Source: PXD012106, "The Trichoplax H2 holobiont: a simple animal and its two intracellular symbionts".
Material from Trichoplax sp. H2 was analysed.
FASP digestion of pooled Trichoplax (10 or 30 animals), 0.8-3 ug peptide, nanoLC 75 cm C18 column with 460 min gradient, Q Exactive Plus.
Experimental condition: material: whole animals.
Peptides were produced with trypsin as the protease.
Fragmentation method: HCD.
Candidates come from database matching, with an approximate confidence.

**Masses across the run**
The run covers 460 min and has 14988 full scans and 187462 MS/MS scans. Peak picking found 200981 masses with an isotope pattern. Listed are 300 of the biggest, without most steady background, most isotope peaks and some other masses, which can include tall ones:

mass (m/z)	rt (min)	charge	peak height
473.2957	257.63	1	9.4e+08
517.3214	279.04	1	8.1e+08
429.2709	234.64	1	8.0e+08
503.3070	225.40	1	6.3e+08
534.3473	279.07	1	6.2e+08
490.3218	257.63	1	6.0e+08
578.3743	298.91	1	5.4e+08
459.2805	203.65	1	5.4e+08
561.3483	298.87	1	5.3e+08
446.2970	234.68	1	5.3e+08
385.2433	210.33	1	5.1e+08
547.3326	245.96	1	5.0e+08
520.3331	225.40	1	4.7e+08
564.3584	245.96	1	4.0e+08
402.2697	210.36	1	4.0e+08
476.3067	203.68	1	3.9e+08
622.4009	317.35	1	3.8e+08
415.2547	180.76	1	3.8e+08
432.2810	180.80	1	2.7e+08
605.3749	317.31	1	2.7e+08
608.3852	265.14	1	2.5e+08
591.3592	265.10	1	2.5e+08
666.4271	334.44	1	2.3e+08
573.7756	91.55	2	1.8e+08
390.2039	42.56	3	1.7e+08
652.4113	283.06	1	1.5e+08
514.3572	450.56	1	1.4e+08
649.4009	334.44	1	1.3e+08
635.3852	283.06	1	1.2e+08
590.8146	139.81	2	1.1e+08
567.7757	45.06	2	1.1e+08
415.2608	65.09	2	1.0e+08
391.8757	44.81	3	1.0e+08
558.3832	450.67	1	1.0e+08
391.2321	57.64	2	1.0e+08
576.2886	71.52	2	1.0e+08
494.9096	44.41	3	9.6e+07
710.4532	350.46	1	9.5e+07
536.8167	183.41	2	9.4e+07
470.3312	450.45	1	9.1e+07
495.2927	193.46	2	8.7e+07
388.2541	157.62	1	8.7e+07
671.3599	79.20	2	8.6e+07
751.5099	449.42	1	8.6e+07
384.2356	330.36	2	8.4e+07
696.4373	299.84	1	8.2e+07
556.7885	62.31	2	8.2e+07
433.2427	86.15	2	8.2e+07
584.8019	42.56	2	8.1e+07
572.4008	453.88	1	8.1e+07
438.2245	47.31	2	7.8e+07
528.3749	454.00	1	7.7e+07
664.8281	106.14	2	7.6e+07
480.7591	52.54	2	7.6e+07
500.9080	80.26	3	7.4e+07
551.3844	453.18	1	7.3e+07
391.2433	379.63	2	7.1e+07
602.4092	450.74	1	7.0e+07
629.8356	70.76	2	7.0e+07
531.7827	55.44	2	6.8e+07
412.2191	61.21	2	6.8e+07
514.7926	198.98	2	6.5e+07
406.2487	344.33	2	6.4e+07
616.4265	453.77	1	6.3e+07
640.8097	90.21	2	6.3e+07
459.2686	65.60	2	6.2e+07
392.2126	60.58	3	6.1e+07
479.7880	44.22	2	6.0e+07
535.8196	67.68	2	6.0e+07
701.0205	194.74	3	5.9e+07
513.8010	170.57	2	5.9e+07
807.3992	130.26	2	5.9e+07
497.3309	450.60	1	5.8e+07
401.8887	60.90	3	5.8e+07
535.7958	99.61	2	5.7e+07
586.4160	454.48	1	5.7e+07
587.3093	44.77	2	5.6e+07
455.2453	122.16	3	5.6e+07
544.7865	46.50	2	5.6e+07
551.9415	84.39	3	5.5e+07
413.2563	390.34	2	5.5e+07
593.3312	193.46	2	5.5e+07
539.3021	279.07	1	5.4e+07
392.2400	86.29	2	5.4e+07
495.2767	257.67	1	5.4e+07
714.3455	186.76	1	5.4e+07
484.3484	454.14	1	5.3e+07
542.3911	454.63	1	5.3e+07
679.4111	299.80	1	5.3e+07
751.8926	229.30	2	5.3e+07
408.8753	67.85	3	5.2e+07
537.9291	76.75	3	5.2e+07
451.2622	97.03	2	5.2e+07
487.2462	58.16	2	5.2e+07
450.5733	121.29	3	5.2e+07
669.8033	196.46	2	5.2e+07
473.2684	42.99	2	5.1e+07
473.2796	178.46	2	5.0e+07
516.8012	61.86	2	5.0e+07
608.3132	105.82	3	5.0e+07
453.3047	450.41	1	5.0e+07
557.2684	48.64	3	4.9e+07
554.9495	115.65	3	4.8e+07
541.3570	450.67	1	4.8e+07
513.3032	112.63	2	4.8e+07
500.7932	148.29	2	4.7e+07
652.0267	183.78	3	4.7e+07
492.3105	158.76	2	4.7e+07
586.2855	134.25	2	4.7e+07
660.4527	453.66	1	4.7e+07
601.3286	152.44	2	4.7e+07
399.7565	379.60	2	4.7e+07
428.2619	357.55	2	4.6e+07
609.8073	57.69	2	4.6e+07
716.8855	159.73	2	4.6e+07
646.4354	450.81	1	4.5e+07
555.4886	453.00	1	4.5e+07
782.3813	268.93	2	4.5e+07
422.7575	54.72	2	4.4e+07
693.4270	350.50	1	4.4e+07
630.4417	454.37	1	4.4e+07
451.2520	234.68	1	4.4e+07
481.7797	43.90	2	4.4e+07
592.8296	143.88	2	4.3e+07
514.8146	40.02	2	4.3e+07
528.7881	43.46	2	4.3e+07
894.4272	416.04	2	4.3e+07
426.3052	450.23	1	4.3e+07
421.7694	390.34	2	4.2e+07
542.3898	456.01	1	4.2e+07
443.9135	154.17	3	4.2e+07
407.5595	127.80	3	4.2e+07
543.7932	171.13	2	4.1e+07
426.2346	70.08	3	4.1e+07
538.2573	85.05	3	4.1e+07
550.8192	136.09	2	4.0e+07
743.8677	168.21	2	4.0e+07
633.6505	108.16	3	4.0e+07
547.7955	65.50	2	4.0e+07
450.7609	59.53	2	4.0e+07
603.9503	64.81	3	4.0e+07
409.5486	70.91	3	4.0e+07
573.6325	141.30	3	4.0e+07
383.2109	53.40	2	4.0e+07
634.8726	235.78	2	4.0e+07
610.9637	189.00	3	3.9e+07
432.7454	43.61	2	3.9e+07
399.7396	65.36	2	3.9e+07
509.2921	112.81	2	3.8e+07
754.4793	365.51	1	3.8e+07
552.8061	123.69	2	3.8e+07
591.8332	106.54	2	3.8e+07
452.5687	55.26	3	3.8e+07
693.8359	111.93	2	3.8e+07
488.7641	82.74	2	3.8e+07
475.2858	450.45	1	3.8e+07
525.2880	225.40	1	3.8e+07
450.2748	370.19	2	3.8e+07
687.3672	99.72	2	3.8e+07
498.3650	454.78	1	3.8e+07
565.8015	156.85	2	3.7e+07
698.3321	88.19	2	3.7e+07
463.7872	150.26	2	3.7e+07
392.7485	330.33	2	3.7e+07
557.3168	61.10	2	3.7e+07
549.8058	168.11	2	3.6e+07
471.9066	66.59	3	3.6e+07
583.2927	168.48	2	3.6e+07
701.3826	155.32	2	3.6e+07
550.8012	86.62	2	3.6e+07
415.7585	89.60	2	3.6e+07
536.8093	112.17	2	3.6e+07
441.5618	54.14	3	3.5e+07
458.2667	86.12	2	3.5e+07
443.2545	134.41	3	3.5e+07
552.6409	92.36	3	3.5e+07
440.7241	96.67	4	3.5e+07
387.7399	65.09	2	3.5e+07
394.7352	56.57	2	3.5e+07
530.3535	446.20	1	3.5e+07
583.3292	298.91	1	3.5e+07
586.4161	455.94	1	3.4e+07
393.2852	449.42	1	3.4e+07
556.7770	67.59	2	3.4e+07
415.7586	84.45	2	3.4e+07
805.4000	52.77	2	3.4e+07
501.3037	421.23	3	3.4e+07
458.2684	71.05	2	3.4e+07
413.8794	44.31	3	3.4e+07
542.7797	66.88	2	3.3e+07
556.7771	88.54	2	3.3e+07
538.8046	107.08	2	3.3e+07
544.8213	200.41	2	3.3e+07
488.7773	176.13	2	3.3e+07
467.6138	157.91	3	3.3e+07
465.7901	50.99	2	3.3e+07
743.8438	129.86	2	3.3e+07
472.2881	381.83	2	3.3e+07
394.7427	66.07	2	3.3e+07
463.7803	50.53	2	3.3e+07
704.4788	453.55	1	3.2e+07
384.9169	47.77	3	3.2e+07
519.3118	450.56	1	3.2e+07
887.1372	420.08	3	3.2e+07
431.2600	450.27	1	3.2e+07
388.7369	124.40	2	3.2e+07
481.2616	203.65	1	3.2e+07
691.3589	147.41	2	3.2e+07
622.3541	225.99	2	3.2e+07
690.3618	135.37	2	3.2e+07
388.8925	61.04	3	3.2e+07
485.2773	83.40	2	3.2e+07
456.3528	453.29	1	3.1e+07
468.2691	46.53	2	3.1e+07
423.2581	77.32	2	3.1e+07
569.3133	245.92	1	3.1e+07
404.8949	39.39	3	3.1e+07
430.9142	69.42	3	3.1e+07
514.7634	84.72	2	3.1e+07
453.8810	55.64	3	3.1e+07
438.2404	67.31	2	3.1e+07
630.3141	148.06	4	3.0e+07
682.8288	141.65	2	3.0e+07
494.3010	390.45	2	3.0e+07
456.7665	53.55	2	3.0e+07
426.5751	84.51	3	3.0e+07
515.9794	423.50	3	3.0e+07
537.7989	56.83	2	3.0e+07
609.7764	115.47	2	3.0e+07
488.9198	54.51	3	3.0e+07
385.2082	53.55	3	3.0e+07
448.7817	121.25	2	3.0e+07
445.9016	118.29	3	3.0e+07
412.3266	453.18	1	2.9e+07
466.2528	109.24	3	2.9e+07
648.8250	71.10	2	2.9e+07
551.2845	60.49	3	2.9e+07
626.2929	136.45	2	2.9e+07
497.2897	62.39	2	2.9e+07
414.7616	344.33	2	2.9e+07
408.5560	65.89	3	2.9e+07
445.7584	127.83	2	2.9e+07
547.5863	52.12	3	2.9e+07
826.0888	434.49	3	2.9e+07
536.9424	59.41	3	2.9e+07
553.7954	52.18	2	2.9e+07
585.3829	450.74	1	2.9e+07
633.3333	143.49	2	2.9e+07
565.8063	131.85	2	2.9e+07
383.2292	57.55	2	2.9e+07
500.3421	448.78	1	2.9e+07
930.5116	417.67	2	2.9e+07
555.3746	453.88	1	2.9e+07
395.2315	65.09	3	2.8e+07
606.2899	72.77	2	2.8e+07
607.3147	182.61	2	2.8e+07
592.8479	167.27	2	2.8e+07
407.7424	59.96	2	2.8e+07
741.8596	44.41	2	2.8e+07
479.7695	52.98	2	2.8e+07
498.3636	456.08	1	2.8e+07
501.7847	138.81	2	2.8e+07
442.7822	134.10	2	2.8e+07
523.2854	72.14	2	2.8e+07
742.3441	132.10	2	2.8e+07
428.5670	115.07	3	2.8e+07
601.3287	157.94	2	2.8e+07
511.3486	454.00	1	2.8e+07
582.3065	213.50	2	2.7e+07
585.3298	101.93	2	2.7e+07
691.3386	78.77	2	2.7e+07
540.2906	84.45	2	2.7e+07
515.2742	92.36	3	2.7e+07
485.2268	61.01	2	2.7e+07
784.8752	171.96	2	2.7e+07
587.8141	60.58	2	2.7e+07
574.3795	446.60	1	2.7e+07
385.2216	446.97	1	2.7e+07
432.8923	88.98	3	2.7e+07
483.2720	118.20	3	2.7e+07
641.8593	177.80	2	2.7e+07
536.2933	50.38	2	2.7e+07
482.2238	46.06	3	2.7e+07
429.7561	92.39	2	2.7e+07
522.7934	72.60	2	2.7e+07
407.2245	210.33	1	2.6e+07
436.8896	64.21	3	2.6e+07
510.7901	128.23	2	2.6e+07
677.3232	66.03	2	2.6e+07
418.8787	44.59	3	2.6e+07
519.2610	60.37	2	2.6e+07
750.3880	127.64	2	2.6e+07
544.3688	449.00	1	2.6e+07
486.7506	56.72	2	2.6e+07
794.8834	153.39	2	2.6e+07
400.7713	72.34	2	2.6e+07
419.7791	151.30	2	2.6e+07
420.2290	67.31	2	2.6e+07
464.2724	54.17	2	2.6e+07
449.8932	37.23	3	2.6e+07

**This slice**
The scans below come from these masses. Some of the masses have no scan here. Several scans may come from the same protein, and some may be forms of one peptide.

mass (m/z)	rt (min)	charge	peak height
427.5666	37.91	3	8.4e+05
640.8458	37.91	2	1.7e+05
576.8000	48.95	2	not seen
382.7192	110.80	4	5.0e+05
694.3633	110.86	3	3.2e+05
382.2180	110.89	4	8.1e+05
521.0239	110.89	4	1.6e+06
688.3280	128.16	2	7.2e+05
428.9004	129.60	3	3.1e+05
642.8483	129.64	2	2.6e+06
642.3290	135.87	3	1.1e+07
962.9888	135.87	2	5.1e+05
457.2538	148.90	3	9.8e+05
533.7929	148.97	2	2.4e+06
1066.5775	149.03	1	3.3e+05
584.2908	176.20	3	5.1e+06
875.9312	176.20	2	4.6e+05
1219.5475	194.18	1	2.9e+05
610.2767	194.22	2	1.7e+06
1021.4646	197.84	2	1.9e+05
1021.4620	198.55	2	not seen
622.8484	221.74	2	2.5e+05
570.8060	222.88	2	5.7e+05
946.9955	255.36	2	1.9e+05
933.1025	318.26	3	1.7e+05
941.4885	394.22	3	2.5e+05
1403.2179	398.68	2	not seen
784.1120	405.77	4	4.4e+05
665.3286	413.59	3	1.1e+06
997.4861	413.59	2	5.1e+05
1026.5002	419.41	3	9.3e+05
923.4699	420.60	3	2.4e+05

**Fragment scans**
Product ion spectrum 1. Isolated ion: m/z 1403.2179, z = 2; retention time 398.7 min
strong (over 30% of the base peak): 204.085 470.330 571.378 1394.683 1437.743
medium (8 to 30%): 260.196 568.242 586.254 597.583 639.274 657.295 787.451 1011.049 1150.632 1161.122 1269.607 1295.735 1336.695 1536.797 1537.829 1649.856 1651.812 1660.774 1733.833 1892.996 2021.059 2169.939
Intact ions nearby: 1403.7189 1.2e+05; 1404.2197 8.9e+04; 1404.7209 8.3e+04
Call: C[Pyro-carbamidomethyl]LLDTAQKNELVTGEYSISETPLLK 0.70
Marked peaks:
  470.330 y4
  1437.743 y13
  1394.683 precursor-NH3++
  571.378 y5
  586.254 b5
  2021.059 y18
  639.274 b6-H2O
  1536.797 y14
  787.451 y7
  1892.996 y17
  1150.632 y10
  260.196 y2
  1011.049 y18++
  1336.695 y12
  568.242 b5-H2O
  1269.607 b11
  657.295 b6
  1161.122 y21++

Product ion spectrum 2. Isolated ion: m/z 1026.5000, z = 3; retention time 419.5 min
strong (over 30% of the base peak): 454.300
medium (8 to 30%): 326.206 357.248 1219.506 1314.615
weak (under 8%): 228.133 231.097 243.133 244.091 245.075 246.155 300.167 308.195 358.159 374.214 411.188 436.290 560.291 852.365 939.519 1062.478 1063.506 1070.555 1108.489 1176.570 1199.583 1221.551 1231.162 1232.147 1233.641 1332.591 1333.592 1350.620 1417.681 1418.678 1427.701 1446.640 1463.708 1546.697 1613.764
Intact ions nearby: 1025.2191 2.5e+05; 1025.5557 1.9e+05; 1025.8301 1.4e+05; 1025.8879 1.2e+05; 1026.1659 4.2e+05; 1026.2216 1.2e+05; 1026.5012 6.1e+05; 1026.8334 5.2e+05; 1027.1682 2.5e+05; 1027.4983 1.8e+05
Call: TEFSSSNVQQLELWIDEMDEQLPPLK picked at isotope +1 0.99
Marked peaks:
  454.300 y4
  1314.615 y11
  357.248 y3
  1427.701 y12
  436.290 y4-H2O
  852.365 b8
  231.097 b2
  243.133 int(LE)
  308.195 int(LPP)
  939.519 y8
  1463.708 b13
  1070.555 y9
  1613.764 y13
  1108.489 b10
  245.075 int(DE)
  1333.592 b12-NH3
  1221.551 b11
  358.159 int(IDE)
  1332.591 b12-H2O
  1350.620 b12
  1199.583 y10
  300.167 int(LW)
  228.133 int(VQ)

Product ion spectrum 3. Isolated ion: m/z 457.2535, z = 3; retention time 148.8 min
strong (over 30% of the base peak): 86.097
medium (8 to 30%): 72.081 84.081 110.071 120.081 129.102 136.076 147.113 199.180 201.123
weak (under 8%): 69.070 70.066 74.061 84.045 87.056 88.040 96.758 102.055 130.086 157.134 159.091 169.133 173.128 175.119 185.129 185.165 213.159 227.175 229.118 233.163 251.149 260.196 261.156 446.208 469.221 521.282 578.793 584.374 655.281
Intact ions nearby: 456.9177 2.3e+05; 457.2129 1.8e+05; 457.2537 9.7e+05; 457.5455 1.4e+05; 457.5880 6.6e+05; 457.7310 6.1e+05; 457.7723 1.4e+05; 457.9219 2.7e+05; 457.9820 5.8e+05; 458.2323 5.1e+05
Call: LIANDGHEFIIK 0.85
Marked peaks:
  86.097 imm(L/I)
  199.180 a2
  129.102 y1-H2O
  120.081 imm(F)
  110.071 imm(H)
  147.113 y1
  84.081 imm(K-NH3)
  130.086 y1-NH3
  74.061 y1++
  84.045 imm(E-H2O)
  157.134 int(IA-CO)
  88.040 imm(D)
  102.055 imm(E)
  87.056 imm(N)
  260.196 y2
  227.175 b2
  185.129 int(IA)

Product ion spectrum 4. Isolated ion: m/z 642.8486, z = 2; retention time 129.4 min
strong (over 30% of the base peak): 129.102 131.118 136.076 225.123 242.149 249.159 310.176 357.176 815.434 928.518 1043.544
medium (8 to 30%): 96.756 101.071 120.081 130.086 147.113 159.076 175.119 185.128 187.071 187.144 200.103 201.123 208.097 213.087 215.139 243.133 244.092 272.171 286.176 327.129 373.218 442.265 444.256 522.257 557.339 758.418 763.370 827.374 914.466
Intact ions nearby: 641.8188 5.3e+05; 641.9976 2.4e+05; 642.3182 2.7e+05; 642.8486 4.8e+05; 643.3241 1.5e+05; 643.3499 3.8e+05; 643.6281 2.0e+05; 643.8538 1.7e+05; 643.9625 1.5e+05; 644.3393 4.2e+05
Call: LQDIGSNIATPR 0.99
Marked peaks:
  815.434 y8
  357.176 b3
  242.149 b2
  1043.544 y10
  928.518 y9
  225.123 b2-NH3
  272.171 y2
  244.092 int(QD)
  373.218 y3
  444.256 y4
  101.071 imm(Q)
  175.119 y1
  758.418 y7
  557.339 y5
  286.176 int(IAT)
  185.128 int(IA)

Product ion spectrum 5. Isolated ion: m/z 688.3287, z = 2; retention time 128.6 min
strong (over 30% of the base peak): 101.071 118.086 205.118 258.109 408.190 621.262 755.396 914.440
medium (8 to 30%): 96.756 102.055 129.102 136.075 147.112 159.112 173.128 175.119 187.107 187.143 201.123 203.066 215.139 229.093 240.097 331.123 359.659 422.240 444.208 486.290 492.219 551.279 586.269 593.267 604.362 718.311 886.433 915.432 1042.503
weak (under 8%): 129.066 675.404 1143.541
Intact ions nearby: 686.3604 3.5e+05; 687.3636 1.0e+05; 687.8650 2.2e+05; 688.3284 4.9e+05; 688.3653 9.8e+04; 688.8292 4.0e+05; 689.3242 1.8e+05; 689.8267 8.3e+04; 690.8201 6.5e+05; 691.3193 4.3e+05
Call: RDGYEPPVQESV 0.99
Marked peaks:
  621.262 b5
  914.440 b8
  205.118 y2
  101.071 imm(Q)
  755.396 y7
  258.109 int(QE)
  408.190 b7++
  118.086 y1
  136.075 imm(Y)
  1042.503 b9
  444.208 y4-H2O
  593.267 a5
  359.659 b6++
  718.311 b6
  551.279 int(PPVQE)
  102.055 imm(E)
  187.107 y2-H2O
  586.269 b10++
  422.240 int(PPVQ)
  240.097 int(QE-H2O)
  492.219 b4

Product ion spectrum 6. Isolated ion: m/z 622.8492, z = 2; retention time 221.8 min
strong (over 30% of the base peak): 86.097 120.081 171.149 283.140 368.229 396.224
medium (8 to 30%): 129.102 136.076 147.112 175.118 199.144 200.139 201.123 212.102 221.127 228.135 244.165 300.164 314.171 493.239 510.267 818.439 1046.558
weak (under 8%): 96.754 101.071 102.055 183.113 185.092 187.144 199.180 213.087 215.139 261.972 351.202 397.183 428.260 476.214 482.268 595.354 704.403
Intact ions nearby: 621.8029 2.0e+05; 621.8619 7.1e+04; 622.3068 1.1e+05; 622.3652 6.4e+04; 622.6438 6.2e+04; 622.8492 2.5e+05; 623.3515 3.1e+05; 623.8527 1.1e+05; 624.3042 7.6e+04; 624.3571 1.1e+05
Call: VVDLC[Carbamidomethyl]TSLLPK 0.99
Marked peaks:
  86.097 imm(L/I)
  171.149 a2
  244.165 y2
  199.144 b2
  129.102 y1-H2O
  314.171 b3
  1046.558 y9
  147.112 y1
  818.439 y7

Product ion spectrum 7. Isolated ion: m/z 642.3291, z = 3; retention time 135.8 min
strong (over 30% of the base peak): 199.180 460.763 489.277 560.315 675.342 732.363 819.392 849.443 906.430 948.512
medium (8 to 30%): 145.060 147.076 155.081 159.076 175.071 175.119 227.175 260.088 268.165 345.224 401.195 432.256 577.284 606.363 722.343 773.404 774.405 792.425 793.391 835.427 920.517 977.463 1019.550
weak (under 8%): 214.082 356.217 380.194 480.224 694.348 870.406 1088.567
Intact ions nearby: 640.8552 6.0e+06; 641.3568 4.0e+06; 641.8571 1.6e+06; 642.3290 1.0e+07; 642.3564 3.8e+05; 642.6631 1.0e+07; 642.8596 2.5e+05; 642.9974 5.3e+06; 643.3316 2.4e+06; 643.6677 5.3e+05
Call: LLELHGEGVASSGDAGSAVR 0.99
Marked peaks:
  489.277 y5
  560.315 y6
  732.363 y8
  819.392 y9
  906.430 y10
  199.180 a2
  948.512 b9
  675.342 y7
  849.443 b8
  1019.550 b10
  175.119 y1
  432.256 y4
  227.175 b2
  260.088 int(SGD)
  977.463 y11
  920.517 a9
  606.363 b5
  175.071 int(SS)
  345.224 y3
  792.425 b7
  147.076 int(SS-CO)
  159.076 int(AS)
  145.060 int(SG)
  401.195 y9-H2O++
  356.217 b3
  1088.567 b11-H2O
  380.194 int(ELH)

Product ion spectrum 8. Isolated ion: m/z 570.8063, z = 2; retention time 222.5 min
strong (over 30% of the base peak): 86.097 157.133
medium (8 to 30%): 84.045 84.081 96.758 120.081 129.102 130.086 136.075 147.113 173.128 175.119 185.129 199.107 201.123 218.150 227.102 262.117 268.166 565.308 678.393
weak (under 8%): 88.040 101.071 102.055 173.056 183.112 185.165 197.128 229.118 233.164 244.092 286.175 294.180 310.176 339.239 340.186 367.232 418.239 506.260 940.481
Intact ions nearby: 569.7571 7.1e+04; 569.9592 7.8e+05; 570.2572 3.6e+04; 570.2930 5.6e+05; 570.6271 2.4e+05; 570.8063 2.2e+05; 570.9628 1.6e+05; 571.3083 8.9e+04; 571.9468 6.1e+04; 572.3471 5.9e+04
Call: LSDFLFTAAR 0.99
Marked peaks:
  86.097 imm(L/I)
  120.081 imm(F)
  173.128 a2
  565.308 y5
  201.123 b2
  175.119 y1
  678.393 y6
  88.040 imm(D)
  940.481 y8
  183.112 b2-H2O
  418.239 y4

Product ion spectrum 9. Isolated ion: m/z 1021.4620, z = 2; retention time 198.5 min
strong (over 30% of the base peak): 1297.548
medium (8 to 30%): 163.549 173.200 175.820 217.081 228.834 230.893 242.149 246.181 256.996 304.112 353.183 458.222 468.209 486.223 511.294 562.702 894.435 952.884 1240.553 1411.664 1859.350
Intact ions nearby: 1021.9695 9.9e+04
Call: SESSLQIGGC[Carbamidomethyl]EGPEAMYVK 0.90
Marked peaks:
  1297.548 y12
  217.081 b2
  242.149 int(LQ)
  894.435 y8
  246.181 y2
  304.112 b3
  486.223 b5-H2O

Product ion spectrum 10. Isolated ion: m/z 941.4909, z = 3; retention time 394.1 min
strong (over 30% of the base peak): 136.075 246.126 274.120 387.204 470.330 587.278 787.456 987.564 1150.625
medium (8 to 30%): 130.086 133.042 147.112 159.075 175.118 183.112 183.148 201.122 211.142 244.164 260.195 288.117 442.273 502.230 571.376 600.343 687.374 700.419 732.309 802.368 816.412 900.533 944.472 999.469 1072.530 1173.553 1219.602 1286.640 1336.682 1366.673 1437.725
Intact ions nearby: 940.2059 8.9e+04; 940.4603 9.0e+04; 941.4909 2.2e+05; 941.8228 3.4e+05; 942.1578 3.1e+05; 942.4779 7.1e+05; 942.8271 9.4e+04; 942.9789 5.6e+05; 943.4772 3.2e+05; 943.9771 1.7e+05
Call: C[Carbamidomethyl]LLDTAQKNELVTGEYSISETPLLK 0.99
Marked peaks:
  470.330 y4
  246.126 a2
  787.456 y7
  274.120 b2
  987.564 y9
  587.278 b10++
  136.075 imm(Y)
  1150.625 y10
  387.204 b3
  571.376 y5
  1437.725 y13
  1336.682 y12
  288.117 int(DTA)
  147.112 y1
  211.142 int(PL)
  133.042 a1
  260.195 y2
  201.122 int(VT)
  1173.553 b10
  900.533 y8
  159.075 int(TG)
  183.148 int(PL-CO)
  802.368 b7
  1286.640 b11
  700.419 y6
  502.230 b4
  183.112 int(VT-H2O)
  130.086 y1-NH3

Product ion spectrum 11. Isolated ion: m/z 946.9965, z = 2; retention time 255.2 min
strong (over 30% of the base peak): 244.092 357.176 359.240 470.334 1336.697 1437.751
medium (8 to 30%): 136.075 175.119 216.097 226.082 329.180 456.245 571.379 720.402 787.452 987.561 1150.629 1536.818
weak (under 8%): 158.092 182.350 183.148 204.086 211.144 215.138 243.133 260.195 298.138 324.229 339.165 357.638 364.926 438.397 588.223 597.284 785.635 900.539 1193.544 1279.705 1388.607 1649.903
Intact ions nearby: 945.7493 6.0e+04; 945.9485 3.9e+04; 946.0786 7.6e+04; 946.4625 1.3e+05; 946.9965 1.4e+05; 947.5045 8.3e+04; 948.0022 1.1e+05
Compared with scan 10, the neutral mass is about 929.47 Da lighter. The peaks in common include that scan's y4, y5, y7, y8, y9, y10, y12 and y13. Shifted by that mass: scan 10's b11 to 357.176 (b3 here).
Call: NELVTGEYSISETPLLK 0.99
Marked peaks:
  357.176 b3
  244.092 b2
  1437.751 y13
  470.334 y4
  1336.697 y12
  1150.629 y10
  787.452 y7
  987.561 y9
  329.180 a3
  1536.818 y14
  571.379 y5
  226.082 b2-H2O
  216.097 a2
  456.245 b4
  136.075 imm(Y)
  1649.903 y15
  183.148 int(PL-CO)
  243.133 int(EL)
  215.138 int(EL-CO)
  900.539 y8
  260.195 y2
  324.229 int(PLL)
  339.165 b3-H2O
  597.284 b6-NH3
  211.144 int(PL)

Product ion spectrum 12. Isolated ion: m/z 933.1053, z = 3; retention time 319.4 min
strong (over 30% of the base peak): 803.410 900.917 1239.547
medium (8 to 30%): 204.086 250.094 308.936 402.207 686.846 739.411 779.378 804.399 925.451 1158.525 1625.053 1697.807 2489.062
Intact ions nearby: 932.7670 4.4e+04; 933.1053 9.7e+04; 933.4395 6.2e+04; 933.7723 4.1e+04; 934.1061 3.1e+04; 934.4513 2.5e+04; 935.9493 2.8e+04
Call: no confident match

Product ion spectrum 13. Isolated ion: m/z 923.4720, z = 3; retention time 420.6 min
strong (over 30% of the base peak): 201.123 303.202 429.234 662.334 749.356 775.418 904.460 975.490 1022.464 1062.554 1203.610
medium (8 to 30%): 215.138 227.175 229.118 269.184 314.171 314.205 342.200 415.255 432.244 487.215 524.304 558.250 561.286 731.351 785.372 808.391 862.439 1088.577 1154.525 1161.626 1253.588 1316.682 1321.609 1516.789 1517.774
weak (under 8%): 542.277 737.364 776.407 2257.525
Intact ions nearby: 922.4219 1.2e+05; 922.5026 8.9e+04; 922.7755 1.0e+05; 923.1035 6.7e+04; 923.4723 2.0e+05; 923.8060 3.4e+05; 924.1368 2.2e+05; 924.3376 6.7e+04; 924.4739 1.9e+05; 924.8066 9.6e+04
Call: SILTDSGGYQMVSLLDLAEITEEGVK 0.99
Marked peaks:
  201.123 b2
  975.490 y9
  662.334 y6
  904.460 y8
  1203.610 y11
  775.418 y7
  303.202 y3
  429.234 int(SLLD)
  1022.464 b10
  561.286 y5
  432.244 y4
  314.205 b3
  1088.577 y10
  415.255 b4
  1316.682 y12
  229.118 int(LD)
  215.138 int(LT)
  731.351 b8
  342.200 int(LLD)
  314.171 int(LAE)
  1321.609 b13-H2O
  227.175 int(IL)
  1516.789 y14

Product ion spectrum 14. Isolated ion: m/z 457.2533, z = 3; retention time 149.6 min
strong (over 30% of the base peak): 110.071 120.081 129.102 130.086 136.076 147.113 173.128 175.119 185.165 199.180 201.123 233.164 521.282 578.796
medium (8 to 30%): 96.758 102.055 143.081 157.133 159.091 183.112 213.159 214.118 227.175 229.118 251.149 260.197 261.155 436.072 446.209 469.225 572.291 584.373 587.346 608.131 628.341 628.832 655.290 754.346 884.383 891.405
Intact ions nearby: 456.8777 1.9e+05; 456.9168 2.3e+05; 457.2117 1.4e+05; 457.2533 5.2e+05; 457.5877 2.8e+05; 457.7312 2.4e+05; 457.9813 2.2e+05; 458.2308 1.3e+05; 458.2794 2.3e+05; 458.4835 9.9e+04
Same precursor as scan 3. The peaks in common include that scan's b2, y1 and y2.
Call: LIANDGHEFIIK 0.90
Marked peaks:
  199.180 a2
  120.081 imm(F)
  129.102 y1-H2O
  110.071 imm(H)
  147.113 y1
  130.086 y1-NH3
  102.055 imm(E)
  572.291 y10++
  227.175 b2
  260.197 y2
  628.832 y11++

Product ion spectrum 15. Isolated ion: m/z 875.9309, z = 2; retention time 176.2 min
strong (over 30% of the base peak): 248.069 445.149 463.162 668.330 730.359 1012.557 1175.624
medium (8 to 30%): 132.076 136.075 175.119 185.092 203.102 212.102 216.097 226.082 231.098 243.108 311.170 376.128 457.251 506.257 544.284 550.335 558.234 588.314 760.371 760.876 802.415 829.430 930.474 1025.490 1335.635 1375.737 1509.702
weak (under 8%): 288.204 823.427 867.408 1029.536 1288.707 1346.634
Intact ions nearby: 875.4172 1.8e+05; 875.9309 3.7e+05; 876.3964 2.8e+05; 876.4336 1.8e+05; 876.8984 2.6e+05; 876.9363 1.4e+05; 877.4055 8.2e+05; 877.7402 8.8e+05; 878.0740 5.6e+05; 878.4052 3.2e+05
Call: SC[Carbamidomethyl]QSIYPLHDVYIR 0.99
Marked peaks:
  1012.557 y8
  1175.624 y9
  445.149 b4-H2O
  248.069 b2
  463.162 b4
  550.335 y4
  175.119 y1
  558.234 b5-H2O
  1375.737 y11
  376.128 b3
  136.075 imm(Y)
  216.097 int(QS)
  802.415 y6
  588.314 y9++
  1288.707 y10
  288.204 y2
Likely interfering peptide: NQYDSDVTVWSPQGR [z=2] - b2 243.108, y4 457.251, y5 544.284, y6 730.359, y7 829.430, y8 930.474, y12 1346.634, y13 1509.702

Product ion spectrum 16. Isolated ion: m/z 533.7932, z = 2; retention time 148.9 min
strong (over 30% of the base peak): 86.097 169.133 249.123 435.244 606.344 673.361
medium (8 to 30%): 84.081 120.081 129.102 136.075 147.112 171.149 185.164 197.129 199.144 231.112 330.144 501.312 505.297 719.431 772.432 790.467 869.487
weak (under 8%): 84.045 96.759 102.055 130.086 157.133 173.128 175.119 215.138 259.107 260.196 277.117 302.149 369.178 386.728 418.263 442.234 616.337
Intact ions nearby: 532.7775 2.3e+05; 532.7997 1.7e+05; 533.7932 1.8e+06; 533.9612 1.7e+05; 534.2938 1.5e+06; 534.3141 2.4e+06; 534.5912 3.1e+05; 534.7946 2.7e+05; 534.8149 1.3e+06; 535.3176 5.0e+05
Call: EFALTSGTIK 0.99
Marked peaks:
  86.097 imm(L/I)
  606.344 y6
  249.123 a2
  120.081 imm(F)
  197.129 int(LT-H2O)
  790.467 y8
  129.102 y1-H2O
  505.297 y5
  719.431 y7
  84.081 imm(K-NH3)
  330.144 b3-H2O
  147.112 y1
  277.117 b2
  260.196 y2
  259.107 b2-H2O
  102.055 a1
  130.086 y1-NH3
  84.045 imm(E-H2O)
  215.138 int(LT)
  418.263 y4
  386.728 y8-H2O++
Likely interfering peptide: VVPVGDVGLGR [z=2] - y1 175.119, b2 199.144, y5 501.312, y6 616.337, y7 673.361, y8 772.432, y9 869.487

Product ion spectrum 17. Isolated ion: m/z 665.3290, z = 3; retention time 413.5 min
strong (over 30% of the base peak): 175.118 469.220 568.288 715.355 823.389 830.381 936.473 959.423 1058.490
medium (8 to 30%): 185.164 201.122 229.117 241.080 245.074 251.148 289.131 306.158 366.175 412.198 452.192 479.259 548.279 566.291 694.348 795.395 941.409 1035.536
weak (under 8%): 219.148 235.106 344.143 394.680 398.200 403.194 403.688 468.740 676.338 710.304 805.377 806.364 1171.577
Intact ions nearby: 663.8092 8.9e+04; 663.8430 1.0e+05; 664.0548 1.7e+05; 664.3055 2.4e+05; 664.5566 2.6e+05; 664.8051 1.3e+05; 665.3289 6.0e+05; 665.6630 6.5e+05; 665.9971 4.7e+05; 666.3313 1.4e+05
Call: LHDLSQELVEDFVYMR 0.99
Marked peaks:
  959.423 y7
  823.389 b7
  469.220 y3
  830.381 y6
  715.355 y5
  936.473 b8
  1058.490 y8
  568.288 y4
  175.118 y1
  366.175 b3
  412.198 b7++
  251.148 b2
  694.348 b6
  306.158 y2
  479.259 b4
  201.122 int(LS)
  566.291 b5
  229.117 int(DL)
  941.409 y7-H2O
  1035.536 b9
  548.279 b5-H2O
  289.131 y2-NH3
  452.192 y3-NH3
  795.395 a7
  245.074 int(ED)
  344.143 int(VED)
  676.338 b6-H2O
  805.377 b7-H2O
  403.688 b7-NH3++
  468.740 b8++
  1171.577 y9
  806.364 b7-NH3
  403.194 b7-H2O++

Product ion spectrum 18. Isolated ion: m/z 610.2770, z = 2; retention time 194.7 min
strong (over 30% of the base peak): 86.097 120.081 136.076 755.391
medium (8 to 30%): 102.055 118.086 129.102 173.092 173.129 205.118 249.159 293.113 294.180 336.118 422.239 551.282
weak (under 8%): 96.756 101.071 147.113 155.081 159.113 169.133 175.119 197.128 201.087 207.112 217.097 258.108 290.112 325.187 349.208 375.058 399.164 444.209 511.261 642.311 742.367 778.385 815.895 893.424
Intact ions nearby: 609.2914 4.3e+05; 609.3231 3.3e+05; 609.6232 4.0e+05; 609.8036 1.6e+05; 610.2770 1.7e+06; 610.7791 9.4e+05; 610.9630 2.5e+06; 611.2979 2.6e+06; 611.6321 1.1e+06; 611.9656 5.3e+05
Against scan 5, the neutral mass is about 156.10 Da lighter. The peaks in common include scan 5's y1, y2 and y7. Moved by the same mass: scan 5's b4 to 336.118 (b3 here).
Call: DGYEPPVQESV 0.90
Marked peaks:
  136.076 imm(Y)
  755.391 y7
  205.118 y2
  336.118 b3
  118.086 y1
  551.282 int(PPVQE)
  294.180 int(PPV)
  422.239 int(PPVQ)
  102.055 imm(E)
  444.209 y4-H2O
  101.071 imm(Q)
  325.187 int(PVQ)

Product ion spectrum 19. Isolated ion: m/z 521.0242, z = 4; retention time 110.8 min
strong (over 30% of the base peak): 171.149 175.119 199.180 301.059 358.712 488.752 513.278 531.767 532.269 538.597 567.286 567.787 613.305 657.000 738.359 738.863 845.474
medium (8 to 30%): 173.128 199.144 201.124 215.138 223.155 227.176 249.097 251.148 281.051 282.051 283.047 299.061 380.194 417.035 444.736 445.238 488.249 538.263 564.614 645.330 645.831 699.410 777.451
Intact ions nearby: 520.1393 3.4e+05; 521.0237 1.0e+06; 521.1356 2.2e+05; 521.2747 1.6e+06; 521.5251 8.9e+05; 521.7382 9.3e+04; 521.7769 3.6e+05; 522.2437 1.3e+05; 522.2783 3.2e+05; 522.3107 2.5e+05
Call: LLELHGEGVASSGDAGSAVRR 0.99
Marked peaks:
  358.712 y7++
  199.180 a2
  567.787 y12++ isotope
  567.286 y12++
  531.767 y11++
  175.119 y1
  738.359 y16++
  227.176 b2
  645.831 y14++ isotope
  488.249 y10++
  645.330 y14++
  380.194 int(ELH)
  538.263 y17+++
  444.736 y9++

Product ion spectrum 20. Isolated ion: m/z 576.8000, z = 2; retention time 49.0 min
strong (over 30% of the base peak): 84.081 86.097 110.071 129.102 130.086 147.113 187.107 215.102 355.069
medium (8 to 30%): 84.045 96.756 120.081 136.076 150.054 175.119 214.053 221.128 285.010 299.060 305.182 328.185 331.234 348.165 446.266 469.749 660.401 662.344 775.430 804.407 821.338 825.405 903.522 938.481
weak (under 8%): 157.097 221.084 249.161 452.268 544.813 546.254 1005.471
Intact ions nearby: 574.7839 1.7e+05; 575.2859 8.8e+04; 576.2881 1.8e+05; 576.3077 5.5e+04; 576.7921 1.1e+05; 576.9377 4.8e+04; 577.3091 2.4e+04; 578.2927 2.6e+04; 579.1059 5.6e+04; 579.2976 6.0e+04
Call: DVLYKNDGTK 0.99
Marked peaks:
  129.102 y1-H2O
  84.081 imm(K-NH3)
  86.097 imm(L/I)
  187.107 a2
  147.113 y1
  215.102 b2
  130.086 y1-NH3
  825.405 y7
  662.344 y6
  469.749 y8++
  328.185 b3
  938.481 y8
  305.182 y3
  136.076 imm(Y)

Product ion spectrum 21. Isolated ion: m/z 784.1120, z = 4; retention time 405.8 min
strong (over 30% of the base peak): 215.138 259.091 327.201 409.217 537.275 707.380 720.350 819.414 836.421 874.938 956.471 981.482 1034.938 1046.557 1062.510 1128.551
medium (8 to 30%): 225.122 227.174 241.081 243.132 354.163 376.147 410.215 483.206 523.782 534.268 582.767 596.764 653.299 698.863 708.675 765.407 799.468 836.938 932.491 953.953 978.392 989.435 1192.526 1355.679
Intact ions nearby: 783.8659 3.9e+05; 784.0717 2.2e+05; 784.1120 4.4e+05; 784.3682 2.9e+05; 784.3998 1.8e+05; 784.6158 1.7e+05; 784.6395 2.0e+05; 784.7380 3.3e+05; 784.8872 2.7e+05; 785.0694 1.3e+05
Call: no reliable match

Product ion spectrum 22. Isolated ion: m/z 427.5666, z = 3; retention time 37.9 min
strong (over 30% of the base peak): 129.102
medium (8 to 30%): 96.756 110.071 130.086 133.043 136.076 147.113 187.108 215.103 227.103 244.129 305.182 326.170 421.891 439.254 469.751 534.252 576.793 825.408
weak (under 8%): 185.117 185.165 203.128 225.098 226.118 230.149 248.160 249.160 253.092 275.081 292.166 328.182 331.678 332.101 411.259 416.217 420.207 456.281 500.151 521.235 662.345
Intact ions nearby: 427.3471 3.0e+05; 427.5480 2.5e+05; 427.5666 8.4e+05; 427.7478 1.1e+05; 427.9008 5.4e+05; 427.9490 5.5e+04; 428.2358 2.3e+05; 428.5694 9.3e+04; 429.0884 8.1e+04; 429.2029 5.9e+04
Against scan 20, this peptide measures about 128.09 Da heavier. Recurring here: that scan's y1, y3, y6, y7 and y8++. Shifted by that mass: scan 20's b3 to 456.281 (b4 here).
Call: KDVLYKNDGTK 0.99
Marked peaks:
  129.102 y1-H2O
  136.076 imm(Y)
  130.086 y1-NH3
  187.108 int(DV-CO)
  147.113 y1
  534.252 y5
  305.182 y3
  421.891 precursor-NH3+++
  326.170 b3-NH3
  215.103 int(DV)
  825.408 y7
  227.103 b2-NH3
  439.254 b4-NH3
  576.793 y10++
  244.129 b2
  469.751 y8++
  662.345 y6
  248.160 y2
  420.207 y4
  292.166 int(YK)
  226.118 b2-H2O
  521.235 int(YKND)
  331.678 y6++
  456.281 b4
  230.149 y2-H2O

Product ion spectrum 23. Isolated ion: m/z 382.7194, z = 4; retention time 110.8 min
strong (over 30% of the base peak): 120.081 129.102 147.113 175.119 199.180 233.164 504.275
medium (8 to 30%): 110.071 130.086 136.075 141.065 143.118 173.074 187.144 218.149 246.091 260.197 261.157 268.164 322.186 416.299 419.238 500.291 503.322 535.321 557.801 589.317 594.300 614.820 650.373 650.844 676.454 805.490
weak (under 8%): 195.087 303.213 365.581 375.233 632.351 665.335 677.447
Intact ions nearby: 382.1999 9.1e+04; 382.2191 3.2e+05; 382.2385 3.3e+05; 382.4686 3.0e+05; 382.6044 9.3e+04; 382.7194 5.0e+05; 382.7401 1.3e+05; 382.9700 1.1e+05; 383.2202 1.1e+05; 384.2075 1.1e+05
Call: LIANDGHEFIIKR picked at isotope +2 0.99
Marked peaks:
  120.081 imm(F)
  175.119 y1
  199.180 a2
  676.454 y5
  110.071 imm(H)
  416.299 y3
  805.490 y6
  500.291 y8++
  557.801 y9++
  614.820 y10++
  303.213 y2

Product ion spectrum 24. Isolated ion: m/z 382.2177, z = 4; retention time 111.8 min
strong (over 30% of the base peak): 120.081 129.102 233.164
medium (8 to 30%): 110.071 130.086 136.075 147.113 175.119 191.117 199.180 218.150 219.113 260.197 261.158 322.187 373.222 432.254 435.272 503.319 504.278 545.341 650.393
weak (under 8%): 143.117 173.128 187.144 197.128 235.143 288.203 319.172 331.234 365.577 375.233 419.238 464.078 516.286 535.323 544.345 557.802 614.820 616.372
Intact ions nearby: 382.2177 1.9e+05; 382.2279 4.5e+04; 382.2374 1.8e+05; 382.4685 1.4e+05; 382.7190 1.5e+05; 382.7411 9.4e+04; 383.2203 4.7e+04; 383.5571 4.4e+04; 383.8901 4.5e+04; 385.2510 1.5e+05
Call: LIANDGHEFIIKR 0.90
Marked peaks:
  120.081 imm(F)
  175.119 y1
  199.180 a2
  110.071 imm(H)
  614.820 y10++
  557.802 y9++

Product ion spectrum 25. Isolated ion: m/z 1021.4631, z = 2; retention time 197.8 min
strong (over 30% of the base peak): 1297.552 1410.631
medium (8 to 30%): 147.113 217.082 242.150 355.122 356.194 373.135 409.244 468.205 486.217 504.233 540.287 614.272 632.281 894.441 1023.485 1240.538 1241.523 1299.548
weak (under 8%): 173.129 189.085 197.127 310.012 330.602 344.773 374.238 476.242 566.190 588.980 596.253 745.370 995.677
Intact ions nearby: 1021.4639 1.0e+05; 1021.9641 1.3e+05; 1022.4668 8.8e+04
The same precursor as scan 9. Recurring here: that scan's b2, y8 and y12.
Call: SESSLQIGGC[Carbamidomethyl]EGPEAMYVK 0.99
Marked peaks:
  1297.552 y12
  1410.631 y13
  373.135 b4-H2O
  486.217 b5-H2O
  217.082 b2
  409.244 y3
  1240.538 y11
  147.113 y1
  242.150 int(LQ)
  540.287 y4
  504.233 b5
  894.441 y8
  614.272 b6-H2O
  1023.485 y9
  632.281 b6
  356.194 int(QIGG)
  745.370 b7
  189.085 a2

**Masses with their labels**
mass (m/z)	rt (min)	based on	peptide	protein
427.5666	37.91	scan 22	KDVLYKNDGTK	GOLD domain-containing protein (B3S6D8)
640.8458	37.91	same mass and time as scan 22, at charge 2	KDVLYKNDGTK	GOLD domain-containing protein (B3S6D8)
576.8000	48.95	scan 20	DVLYKNDGTK	GOLD domain-containing protein (B3S6D8)
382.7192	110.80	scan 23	LIANDGHEFIIKR picked at isotope +2	Elongin-C (B3S185)
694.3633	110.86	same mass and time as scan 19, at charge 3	LLELHGEGVASSGDAGSAVRR	TRIADDRAFT_36460
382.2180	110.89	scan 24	LIANDGHEFIIKR	Elongin-C (B3S185)
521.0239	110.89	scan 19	LLELHGEGVASSGDAGSAVRR	TRIADDRAFT_36460
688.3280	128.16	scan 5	RDGYEPPVQESV	TRIADDRAFT_36460
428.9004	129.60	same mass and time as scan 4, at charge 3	LQDIGSNIATPR	Corrinoid adenosyltransferase MMAB (B3SAN8)
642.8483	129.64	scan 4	LQDIGSNIATPR	Corrinoid adenosyltransferase MMAB (B3SAN8)
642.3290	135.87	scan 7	LLELHGEGVASSGDAGSAVR	TRIADDRAFT_36460
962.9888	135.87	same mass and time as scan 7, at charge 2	LLELHGEGVASSGDAGSAVR	TRIADDRAFT_36460
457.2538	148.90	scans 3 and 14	LIANDGHEFIIK	Elongin-C (B3S185)
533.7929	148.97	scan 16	EFALTSGTIK	Elongin-C (B3S185)
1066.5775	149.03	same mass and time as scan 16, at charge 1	EFALTSGTIK	Elongin-C (B3S185)
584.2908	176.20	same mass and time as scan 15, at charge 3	SC[Carbamidomethyl]QSIYPLHDVYIR	TRIADDRAFT_36460
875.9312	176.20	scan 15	SC[Carbamidomethyl]QSIYPLHDVYIR	TRIADDRAFT_36460
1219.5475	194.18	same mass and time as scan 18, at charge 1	DGYEPPVQESV	TRIADDRAFT_36460
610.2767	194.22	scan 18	DGYEPPVQESV	TRIADDRAFT_36460
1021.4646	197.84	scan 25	SESSLQIGGC[Carbamidomethyl]EGPEAMYVK	Elongin-C (B3S185)
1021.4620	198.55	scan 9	SESSLQIGGC[Carbamidomethyl]EGPEAMYVK	Elongin-C (B3S185)
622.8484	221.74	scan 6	VVDLC[Carbamidomethyl]TSLLPK	Queuine tRNA-ribosyltransferase catalytic subunit 1 (B3RNX6)
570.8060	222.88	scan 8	LSDFLFTAAR	Corrinoid adenosyltransferase MMAB (B3SAN8)
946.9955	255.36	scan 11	NELVTGEYSISETPLLK	GOLD domain-containing protein (B3S6D8)
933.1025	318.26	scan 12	unlabelled	-
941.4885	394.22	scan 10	C[Carbamidomethyl]LLDTAQKNELVTGEYSISETPLLK	GOLD domain-containing protein (B3S6D8)
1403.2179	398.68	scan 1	C[Pyro-carbamidomethyl]LLDTAQKNELVTGEYSISETPLLK (uncertain)	GOLD domain-containing protein (B3S6D8), if the peptide is right
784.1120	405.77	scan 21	unlabelled	-
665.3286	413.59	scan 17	LHDLSQELVEDFVYMR	GOLD domain-containing protein (B3S6D8)
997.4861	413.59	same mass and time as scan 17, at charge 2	LHDLSQELVEDFVYMR	GOLD domain-containing protein (B3S6D8)
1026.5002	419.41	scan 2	TEFSSSNVQQLELWIDEMDEQLPPLK picked at isotope +1	Corrinoid adenosyltransferase MMAB (B3SAN8)
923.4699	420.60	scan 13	SILTDSGGYQMVSLLDLAEITEEGVK	Queuine tRNA-ribosyltransferase catalytic subunit 1 (B3RNX6)

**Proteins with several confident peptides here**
- Scans 2, 4 and 8: 3 peptides of Corrinoid adenosyltransferase MMAB (TRIADDRAFT_32318, B3SAN8, Trichoplax adhaerens). These scans cover residues 66-77, 88-113 and 161-170 of its 188 residues.
- Scans 3, 9, 14, 16, 23, 24 and 25: 4 peptides of Elongin-C (TRIADDRAFT_37956, B3S185, Trichoplax adhaerens). These scans cover residues 8-49 of its 118 residues.
- Scans 5, 7, 15, 18 and 19: 5 peptides of Small ribosomal subunit protein eS1 (TRIADDRAFT_36460, B3S6Y0, Trichoplax adhaerens). These scans cover residues 199-212 and 227-258 of its 258 residues.
- Scans 6 and 13: 2 peptides of Queuine tRNA-ribosyltransferase catalytic subunit 1 (TRIADDRAFT_20956, B3RNX6, Trichoplax adhaerens). These scans cover residues 104-129 and 245-255 of its 403 residues.
- Scans 10, 11, 17, 20 and 22: 5 peptides of GOLD domain-containing protein (TRIADDRAFT_6732, B3S6D8, Trichoplax adhaerens). These scans cover residues 24-48, 58-68 and 130-145 of its 195 residues. Scan 1 may belong here too.